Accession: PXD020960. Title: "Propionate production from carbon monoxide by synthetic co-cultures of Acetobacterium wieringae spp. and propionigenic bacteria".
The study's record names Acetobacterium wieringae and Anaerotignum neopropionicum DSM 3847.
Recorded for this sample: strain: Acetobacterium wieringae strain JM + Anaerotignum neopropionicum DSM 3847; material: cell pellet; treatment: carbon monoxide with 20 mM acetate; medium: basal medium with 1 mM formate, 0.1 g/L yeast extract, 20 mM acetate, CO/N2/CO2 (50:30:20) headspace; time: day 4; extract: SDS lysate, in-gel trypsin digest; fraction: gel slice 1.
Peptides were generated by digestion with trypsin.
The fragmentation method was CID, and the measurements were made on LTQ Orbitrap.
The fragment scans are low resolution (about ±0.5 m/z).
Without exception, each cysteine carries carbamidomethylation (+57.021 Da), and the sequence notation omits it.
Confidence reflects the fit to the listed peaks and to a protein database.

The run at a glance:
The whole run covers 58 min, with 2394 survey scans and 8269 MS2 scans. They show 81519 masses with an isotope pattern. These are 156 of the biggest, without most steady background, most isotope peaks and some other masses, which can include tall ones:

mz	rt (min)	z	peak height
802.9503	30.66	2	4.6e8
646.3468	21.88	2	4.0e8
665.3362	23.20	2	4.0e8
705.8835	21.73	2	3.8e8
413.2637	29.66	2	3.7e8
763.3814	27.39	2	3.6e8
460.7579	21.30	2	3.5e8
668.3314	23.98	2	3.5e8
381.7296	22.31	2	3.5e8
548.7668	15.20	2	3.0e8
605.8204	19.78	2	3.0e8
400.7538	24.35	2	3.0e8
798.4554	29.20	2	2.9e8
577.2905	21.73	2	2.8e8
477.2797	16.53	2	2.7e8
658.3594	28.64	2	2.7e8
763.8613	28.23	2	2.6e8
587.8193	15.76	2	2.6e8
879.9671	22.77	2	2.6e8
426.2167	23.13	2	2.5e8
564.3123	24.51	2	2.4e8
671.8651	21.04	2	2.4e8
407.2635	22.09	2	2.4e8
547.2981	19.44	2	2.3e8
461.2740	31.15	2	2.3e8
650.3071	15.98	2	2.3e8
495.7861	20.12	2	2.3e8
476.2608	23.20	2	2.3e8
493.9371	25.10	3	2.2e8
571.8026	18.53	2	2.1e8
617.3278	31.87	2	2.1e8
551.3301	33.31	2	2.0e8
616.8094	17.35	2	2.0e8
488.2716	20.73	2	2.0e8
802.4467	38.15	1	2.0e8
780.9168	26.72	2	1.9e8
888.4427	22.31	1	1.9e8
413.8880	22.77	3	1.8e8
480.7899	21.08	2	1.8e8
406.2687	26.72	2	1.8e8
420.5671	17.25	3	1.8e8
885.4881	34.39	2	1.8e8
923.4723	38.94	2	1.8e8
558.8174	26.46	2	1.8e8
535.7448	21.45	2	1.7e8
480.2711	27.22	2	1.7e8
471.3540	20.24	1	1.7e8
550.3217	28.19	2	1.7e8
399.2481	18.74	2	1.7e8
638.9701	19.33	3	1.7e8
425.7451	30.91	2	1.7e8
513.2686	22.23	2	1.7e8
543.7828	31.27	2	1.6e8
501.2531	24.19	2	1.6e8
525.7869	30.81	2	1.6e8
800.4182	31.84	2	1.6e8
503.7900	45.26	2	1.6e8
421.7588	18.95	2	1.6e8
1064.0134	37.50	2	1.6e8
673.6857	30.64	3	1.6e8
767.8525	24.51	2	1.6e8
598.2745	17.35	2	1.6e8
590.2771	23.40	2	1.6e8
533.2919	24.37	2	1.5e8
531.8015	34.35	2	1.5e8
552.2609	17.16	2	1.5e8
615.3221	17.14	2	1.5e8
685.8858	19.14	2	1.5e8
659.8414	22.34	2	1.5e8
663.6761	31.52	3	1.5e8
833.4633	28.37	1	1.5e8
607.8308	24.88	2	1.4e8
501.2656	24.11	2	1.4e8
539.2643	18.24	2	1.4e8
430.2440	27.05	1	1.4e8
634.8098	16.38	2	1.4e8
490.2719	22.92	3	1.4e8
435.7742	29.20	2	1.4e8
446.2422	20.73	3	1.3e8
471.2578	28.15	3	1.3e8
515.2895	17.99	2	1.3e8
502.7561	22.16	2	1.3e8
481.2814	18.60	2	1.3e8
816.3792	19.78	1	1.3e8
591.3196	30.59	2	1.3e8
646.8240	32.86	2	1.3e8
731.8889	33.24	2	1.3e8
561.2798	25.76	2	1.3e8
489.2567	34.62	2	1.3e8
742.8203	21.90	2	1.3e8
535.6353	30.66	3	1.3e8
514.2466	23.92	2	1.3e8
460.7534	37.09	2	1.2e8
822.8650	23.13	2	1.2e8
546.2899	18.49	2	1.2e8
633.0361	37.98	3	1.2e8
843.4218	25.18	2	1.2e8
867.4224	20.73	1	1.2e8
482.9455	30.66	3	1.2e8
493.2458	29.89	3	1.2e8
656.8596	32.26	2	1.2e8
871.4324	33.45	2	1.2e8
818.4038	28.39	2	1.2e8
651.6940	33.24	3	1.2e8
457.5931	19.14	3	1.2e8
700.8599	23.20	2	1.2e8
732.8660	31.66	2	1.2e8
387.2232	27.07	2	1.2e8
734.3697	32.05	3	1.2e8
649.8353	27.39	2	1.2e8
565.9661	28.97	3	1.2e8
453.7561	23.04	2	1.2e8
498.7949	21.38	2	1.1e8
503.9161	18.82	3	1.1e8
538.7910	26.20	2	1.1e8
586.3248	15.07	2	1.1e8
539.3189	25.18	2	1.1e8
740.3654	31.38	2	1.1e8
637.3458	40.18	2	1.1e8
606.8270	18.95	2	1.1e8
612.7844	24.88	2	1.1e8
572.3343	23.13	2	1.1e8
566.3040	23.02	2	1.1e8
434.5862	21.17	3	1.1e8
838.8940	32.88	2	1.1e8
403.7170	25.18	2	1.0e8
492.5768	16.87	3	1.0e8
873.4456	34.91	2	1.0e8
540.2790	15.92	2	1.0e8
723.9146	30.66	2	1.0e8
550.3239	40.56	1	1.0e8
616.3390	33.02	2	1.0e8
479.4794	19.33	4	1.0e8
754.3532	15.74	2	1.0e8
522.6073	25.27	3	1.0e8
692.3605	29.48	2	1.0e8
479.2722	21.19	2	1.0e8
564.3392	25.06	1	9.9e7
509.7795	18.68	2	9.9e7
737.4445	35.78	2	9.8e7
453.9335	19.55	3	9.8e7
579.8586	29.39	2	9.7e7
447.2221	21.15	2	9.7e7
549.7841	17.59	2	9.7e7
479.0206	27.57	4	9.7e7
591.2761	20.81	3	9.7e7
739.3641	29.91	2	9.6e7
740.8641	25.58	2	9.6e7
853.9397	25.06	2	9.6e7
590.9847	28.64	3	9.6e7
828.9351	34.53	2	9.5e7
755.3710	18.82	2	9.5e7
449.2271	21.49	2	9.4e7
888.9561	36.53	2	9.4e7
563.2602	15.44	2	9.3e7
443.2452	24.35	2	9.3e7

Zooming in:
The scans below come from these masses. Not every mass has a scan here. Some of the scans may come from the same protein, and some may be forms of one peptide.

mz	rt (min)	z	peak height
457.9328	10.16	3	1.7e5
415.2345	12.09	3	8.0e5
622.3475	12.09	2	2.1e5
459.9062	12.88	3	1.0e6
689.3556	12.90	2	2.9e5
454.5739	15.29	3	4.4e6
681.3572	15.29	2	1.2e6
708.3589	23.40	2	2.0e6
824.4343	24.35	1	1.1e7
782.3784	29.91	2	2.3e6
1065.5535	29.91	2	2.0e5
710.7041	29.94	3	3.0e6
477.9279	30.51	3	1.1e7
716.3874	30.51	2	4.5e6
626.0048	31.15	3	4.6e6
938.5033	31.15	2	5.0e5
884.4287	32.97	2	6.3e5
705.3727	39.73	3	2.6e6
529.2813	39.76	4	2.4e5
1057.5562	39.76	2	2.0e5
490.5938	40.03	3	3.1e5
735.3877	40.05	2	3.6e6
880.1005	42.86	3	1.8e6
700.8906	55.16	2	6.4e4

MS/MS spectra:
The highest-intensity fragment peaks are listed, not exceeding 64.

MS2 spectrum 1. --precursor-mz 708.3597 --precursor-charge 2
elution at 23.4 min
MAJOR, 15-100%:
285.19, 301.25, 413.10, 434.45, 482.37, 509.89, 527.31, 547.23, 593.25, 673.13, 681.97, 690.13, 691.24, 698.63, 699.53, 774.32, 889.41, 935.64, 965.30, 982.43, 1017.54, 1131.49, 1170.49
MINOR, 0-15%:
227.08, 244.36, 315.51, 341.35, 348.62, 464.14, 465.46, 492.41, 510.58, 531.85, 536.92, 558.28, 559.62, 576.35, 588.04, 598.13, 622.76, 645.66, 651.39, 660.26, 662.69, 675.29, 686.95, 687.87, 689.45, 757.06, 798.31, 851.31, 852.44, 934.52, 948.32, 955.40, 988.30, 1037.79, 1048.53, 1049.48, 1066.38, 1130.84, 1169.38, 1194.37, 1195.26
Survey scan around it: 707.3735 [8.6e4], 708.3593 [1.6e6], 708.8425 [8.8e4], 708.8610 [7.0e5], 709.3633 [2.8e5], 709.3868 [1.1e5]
Call: NGLNQDNILTEGK 0.99
Ions assigned:
b3	285.19
b5	527.31
y5	547.23
y11++	622.76
y12++	651.39
y6	660.26
precursor-H2O++	699.53
y7	774.32
b8-H2O	851.31
y8	889.41
b9	982.43
y9	1017.54
b10-NH3	1066.38
y10	1131.49

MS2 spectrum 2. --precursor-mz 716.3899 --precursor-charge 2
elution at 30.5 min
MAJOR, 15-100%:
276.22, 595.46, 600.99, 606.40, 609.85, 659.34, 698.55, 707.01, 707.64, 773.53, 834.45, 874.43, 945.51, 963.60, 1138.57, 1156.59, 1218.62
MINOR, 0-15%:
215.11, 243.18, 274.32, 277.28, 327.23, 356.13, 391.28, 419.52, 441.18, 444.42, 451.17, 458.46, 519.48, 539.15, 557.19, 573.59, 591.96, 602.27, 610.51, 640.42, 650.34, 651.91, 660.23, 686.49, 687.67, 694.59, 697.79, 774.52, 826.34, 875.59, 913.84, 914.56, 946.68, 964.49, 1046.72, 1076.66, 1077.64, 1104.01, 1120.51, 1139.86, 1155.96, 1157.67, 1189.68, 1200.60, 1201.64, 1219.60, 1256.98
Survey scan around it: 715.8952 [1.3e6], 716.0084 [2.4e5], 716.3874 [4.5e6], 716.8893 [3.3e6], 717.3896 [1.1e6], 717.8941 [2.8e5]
Call: EILLEDISKDTR 0.99
Ions assigned:
a2	215.11
b2	243.18
y2	276.22
y3	391.28
y4	519.48
y9++	539.15
y10++	595.46
y5	606.40
y11++	651.91
precursor-H2O++	707.64
y7	834.45
y8-H2O	945.51
y8-H2O M+1	946.68
y8	963.60
y8 M+1	964.49
y9	1076.66
y9 M+1	1077.64
b10-H2O	1138.57
b10	1156.59
b10 M+1	1157.67
y10	1189.68

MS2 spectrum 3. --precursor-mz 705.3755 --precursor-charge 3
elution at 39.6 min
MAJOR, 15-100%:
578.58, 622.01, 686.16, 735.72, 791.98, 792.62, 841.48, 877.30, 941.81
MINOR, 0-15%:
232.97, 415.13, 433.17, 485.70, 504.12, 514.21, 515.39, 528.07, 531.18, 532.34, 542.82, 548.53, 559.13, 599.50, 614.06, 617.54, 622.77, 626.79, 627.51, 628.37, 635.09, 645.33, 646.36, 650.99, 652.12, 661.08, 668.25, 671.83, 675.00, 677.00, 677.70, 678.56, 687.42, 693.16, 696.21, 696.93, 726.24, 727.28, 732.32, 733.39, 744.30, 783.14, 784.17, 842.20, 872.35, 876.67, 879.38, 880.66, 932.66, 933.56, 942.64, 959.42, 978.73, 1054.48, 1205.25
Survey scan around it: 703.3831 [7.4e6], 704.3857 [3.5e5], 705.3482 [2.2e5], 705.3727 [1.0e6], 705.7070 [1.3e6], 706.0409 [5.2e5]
Call: TMEAVLVQSADAISAARPGAR 0.99
Ions assigned:
b2	232.97
b4	433.17
b5-H2O	514.21
b5-H2O M+1	515.39
b5	532.34
y11++	542.82
y12++	578.58
y13++	622.01
b6	645.33
b6 M+1	646.36
y14-H2O++	677.00
y14-NH3++	677.70
y14++	686.16
y15++	735.72
y16++	791.98
y17++	841.48
y18++	877.30
y9-H2O	880.66
y19-H2O++	932.66
y19++	941.81
b9	959.42

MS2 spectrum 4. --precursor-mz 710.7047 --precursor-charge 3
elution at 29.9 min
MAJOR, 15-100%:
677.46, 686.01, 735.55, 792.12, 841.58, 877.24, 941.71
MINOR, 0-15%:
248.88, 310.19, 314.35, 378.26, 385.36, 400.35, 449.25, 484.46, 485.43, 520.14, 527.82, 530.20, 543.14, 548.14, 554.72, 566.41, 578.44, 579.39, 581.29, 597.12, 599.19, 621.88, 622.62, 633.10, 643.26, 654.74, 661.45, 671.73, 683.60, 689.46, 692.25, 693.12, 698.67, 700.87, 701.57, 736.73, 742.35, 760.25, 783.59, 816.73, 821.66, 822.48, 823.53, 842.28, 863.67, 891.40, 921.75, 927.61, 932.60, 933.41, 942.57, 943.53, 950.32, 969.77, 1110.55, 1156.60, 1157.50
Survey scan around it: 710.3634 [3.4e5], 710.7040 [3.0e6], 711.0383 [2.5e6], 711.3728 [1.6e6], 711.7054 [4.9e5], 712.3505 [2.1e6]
Relative to scan 3, the neutral mass is about 15.99 Da heavier. Recurring here: that scan's y12++, y13++, y14++, y15++, y16++, y17++, y18++ and y19++. Shifted by that mass: scan 3's b4 to 449.25, b5 to 548.14, b6 to 661.45.
Call: TM[Oxidation]EAVLVQSADAISAARPGAR 0.99
Ions assigned:
b3	378.26
y4	400.35
b4	449.25
y10++	485.43
b5-H2O	530.20
b5	548.14
y12++	578.44
b11++	581.29
y13++	621.88
b6-H2O	643.26
b6	661.45
y14++	686.01
y15++	735.55
b7-H2O	742.35
b7	760.25
y16++	792.12
y17++	841.58
y18++	877.24
y19++	941.71

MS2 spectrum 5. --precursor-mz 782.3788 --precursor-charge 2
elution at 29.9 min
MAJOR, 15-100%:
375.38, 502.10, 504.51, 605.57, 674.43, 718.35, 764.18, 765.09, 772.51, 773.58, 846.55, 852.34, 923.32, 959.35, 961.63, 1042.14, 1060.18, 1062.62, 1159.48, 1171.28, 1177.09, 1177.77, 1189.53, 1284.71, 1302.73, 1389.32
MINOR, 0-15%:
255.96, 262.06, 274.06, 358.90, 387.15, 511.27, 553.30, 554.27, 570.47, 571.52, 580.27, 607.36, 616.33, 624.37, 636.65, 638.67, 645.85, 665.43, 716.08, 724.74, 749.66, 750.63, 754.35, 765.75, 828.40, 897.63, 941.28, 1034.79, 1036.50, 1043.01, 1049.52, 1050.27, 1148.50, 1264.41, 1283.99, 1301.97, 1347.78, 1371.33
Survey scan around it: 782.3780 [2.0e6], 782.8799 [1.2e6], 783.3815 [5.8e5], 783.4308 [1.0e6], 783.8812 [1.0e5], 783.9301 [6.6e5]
Call: DTGLDTDQLTELSR 0.99
Ions assigned:
b3-H2O	255.96
y2	262.06
b3	274.06
y3	375.38
b4	387.15
b5	502.10
y4	504.51
y5	605.57
y11++	645.85
y12++	674.43
b7 or y6	718.35
y13++	724.74
precursor-H2O++	773.58
b8-H2O	828.40
y7	846.55
b9	959.35
y8	961.63
y9	1062.62
y10	1177.77
b11	1189.53
b12-H2O	1284.71
b12	1302.73
y12	1347.78

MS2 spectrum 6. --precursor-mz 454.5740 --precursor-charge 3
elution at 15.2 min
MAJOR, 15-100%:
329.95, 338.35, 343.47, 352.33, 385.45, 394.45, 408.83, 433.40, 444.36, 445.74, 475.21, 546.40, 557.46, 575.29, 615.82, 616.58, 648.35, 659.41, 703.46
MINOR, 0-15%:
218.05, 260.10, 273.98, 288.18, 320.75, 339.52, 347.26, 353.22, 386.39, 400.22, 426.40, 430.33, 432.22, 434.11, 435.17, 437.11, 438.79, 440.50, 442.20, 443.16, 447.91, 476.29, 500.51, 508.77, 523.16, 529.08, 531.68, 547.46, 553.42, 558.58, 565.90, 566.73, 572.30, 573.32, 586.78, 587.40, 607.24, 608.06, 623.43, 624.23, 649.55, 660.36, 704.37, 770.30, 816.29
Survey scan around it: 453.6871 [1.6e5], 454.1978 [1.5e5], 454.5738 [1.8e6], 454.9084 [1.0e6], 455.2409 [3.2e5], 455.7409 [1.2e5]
Call: MKTDVQIAQEAK 0.99
Ions assigned:
y2	218.05
b2	260.10
y5++	273.98
y6++	329.95
y3	347.26
b6++	352.33
y7++	394.45
b7++	408.83
y4	475.21
y5	546.40
y5 M+1	547.46
b5	575.29
y11++	615.82
y6	659.41
y6 M+1	660.36
b6	703.46
b6 M+1	704.37

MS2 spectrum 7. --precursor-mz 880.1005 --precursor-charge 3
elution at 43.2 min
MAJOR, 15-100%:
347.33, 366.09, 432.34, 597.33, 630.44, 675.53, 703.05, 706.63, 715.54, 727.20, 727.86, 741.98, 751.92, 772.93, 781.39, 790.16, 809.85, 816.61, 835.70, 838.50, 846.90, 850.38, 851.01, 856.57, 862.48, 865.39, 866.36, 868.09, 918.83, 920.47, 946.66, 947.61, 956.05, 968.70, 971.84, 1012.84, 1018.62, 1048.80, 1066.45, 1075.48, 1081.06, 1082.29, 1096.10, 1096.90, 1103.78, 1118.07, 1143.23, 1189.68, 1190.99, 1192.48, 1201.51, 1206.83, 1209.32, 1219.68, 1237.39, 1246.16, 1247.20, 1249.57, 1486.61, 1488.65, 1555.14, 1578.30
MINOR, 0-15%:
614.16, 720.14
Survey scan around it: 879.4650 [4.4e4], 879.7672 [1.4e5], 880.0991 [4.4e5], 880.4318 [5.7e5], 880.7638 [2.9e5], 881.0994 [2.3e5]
Call: LCDQGESQYQPLYSLELPIEQK 0.90
Ions assigned:
y5-NH3	597.33
y5	614.16
b6	703.05
y12++	715.54
y6	727.20
b7	790.16
b14++	835.70
y7-H2O	838.50
y7	856.57
b16-H2O++	947.61
y16++	968.70
b17++	1012.84
b19++	1118.07
b10-NH3	1192.48
b10	1209.32
y10	1219.68

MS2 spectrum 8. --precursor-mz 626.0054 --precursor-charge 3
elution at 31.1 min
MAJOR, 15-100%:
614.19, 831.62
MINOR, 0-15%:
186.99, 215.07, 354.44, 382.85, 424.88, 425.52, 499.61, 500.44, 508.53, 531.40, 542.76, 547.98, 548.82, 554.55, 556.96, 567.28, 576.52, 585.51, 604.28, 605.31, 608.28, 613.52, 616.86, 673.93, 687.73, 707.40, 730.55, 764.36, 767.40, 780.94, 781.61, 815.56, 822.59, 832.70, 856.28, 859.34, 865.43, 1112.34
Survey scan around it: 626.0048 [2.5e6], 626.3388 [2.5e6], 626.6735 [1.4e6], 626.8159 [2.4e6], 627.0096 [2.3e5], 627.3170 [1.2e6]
Call: TITTLREPSLGPCFGVK 0.99
Ions assigned:
a2	186.99
b2	215.07
y10++	531.40
b10-H2O++	547.98
b10++	556.96
b11-H2O++	576.52
b11++	585.51
y12++	673.93
y6	707.40
y13++	730.55
y7	764.36
y14++	780.94
y15-H2O++	822.59
y15++	831.62

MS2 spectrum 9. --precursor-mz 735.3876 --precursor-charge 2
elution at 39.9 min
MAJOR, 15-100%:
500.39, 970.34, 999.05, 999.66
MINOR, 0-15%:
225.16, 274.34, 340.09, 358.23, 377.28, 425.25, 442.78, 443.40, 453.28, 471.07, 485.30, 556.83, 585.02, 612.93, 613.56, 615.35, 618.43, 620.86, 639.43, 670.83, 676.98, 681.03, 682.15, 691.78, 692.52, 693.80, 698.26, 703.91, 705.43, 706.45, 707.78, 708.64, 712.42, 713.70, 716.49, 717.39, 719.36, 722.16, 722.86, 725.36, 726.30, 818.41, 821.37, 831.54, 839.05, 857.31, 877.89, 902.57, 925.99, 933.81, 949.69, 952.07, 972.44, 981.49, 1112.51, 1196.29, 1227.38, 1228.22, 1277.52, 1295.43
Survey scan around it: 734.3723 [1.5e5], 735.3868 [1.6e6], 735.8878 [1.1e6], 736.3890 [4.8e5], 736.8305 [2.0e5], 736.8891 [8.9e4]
Call: ELDIPASMLPEVR 0.90
Ions assigned:
b2-H2O	225.16
y2	274.34
b3-H2O	340.09
b3	358.23
b4-H2O	453.28
b4	471.07
y4 or y9++	500.39
y10++	556.83
y5	613.56
y7	831.54
b8	857.31
b9	970.34
y9	999.66
y10	1112.51
y11	1227.38
y11 M+1	1228.22
b12	1295.43

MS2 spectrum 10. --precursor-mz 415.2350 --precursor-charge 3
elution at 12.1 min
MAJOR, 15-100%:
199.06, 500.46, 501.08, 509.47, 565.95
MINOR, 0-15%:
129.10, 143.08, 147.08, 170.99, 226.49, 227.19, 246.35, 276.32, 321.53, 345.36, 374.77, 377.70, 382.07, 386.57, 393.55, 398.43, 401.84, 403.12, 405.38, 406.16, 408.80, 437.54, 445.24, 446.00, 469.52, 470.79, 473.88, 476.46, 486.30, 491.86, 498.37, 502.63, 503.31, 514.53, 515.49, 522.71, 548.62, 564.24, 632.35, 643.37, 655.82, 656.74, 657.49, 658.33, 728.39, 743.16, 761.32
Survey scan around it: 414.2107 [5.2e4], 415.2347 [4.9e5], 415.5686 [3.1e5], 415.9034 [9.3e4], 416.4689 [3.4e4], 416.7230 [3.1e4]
Call: LIQKEENLEK 0.99
Ions assigned:
a2	199.06
b2	227.19
y7++	445.24
y4-NH3	486.30
y8-H2O++	500.46
y4	503.31
y8++	509.47
y9++	565.95

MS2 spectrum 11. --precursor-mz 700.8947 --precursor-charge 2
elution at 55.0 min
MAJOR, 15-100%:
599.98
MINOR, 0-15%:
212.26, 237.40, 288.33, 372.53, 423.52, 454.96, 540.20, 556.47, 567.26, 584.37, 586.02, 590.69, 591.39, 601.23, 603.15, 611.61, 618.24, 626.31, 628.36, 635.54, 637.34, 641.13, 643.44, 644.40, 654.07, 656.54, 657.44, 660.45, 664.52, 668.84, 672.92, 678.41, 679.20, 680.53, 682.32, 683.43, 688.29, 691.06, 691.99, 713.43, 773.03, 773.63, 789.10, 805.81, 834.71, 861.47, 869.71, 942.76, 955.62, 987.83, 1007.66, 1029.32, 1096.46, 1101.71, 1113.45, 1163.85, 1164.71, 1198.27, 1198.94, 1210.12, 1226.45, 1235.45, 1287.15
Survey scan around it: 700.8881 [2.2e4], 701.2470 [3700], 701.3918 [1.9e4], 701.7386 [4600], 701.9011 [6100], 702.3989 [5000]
Call: AMPNTLIQMLLR 0.99
Ions assigned:
y2	288.33
y10++	599.98
b6	628.36
y5-NH3	643.44
y5-NH3 M+1	644.40
y5	660.45
precursor-H2O++	691.99
y6	773.63
b10	1113.45
b11	1226.45

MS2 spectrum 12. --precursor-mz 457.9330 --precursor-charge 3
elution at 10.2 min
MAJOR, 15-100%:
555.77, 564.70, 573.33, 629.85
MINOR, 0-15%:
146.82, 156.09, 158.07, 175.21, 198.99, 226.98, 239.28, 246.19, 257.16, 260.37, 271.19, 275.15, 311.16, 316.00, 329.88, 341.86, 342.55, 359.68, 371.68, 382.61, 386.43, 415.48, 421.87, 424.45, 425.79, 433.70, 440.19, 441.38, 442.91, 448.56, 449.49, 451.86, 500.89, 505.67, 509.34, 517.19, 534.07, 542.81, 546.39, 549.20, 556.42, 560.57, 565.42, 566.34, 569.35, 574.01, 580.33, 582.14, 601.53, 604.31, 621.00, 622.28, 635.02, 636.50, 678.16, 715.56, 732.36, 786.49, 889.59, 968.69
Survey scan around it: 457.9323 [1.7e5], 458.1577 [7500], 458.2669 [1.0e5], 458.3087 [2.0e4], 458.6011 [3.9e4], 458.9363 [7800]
Compared with scan 10, this peptide measures about 128.09 Da heavier. Recurring here: that scan's b2. Moved by the same mass, divided by the ion's charge: scan 10's y7++ to 509.34 (y8++ here), y8++ to 573.33 (y9++ here), y9++ to 629.85 (y10++ here).
Call: LIQKEENLEKK 0.99
Ions assigned:
b2	226.98
y2-H2O	257.16
y2	275.15
y8++	509.34
b9++	549.20
y9-H2O++ or y9-NH3++	564.70
y9++	573.33
y10++	629.85

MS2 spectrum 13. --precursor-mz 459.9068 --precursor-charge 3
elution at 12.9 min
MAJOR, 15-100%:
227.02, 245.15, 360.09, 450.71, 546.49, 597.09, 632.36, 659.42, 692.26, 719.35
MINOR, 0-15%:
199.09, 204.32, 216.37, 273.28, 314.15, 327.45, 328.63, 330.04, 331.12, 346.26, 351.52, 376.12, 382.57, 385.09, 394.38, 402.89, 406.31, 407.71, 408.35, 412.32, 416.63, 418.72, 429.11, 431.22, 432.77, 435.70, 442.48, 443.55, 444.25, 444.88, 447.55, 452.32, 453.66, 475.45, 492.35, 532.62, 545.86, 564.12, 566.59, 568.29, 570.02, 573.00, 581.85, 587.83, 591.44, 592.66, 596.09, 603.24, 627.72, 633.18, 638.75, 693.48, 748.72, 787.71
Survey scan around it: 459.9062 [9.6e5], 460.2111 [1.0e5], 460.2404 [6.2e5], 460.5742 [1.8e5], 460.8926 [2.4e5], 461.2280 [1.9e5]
Relative to scan 6, this peptide measures about 16.00 Da heavier. Shared peaks include that scan's y4, y5, y6 and y7++. Shifted by that mass, divided by the ion's charge: that scan's b5 to 591.44, b6 to 719.35, b7++ to 416.63.
Call: M[Oxidation]KTDVQIAQEAK 0.90
Ions assigned:
b6++ or b3-NH3	360.09
y7++	394.38
b7++	416.63
y4	475.45
b4	492.35
y5	546.49
b5	591.44
y6	659.42
b6	719.35

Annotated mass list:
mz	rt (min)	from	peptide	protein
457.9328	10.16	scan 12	LIQKEENLEKK	rny
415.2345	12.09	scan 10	LIQKEENLEK	rny
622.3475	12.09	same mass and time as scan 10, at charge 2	LIQKEENLEK	rny
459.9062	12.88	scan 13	M[Oxidation]KTDVQIAQEAK	Formate--tetrahydrofolate ligase (A0A1F2PFH9)
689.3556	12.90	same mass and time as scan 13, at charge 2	M[Oxidation]KTDVQIAQEAK	Formate--tetrahydrofolate ligase (A0A1F2PFH9)
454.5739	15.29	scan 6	MKTDVQIAQEAK	Formate--tetrahydrofolate ligase (A0A1F2PFH9)
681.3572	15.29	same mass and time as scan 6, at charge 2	MKTDVQIAQEAK	Formate--tetrahydrofolate ligase (A0A1F2PFH9)
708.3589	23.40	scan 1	NGLNQDNILTEGK	cfiB
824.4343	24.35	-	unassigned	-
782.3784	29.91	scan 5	DTGLDTDQLTELSR	cfiB
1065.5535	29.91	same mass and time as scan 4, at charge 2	TM[Oxidation]EAVLVQSADAISAARPGAR	rny
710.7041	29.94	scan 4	TM[Oxidation]EAVLVQSADAISAARPGAR	rny
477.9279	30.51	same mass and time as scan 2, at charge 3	EILLEDISKDTR	rny
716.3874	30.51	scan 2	EILLEDISKDTR	rny
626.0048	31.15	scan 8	TITTLREPSLGPCFGVK	Formate--tetrahydrofolate ligase (A0A1F2PFH9)
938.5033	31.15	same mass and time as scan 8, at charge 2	TITTLREPSLGPCFGVK	Formate--tetrahydrofolate ligase (A0A1F2PFH9)
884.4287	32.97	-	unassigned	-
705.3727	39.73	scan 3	TMEAVLVQSADAISAARPGAR	rny
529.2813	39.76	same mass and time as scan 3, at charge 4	TMEAVLVQSADAISAARPGAR	rny
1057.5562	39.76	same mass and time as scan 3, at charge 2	TMEAVLVQSADAISAARPGAR	rny
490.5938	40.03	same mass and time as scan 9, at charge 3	ELDIPASMLPEVR	-
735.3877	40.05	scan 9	ELDIPASMLPEVR	-
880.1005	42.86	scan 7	LCDQGESQYQPLYSLELPIEQK	Formate--tetrahydrofolate ligase (A0A1F2PFH9)
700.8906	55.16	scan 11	AMPNTLIQMLLR	cfiB

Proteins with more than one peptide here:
- Scans 1, 5 and 11: 3 peptides of Pyruvate carboxylase (cfiB, A0A136WG67, Anaerotignum neopropionicum). These scans cover residues 608-619, 797-810 and 896-908 of its 1153 residues.
- Scans 2, 3, 4, 10 and 12: 4 peptides of Ribonuclease Y (rny, A0A1F2PHB9). These scans cover residues 92-102, 151-162 and 408-428 of its 514 residues.
- Scans 6, 7, 8 and 13: 3 peptides of Formate--tetrahydrofolate ligase (fhs_3, A0A1F2PFH9). These scans cover residues 1-12, 89-105 and 426-447 of its 556 residues.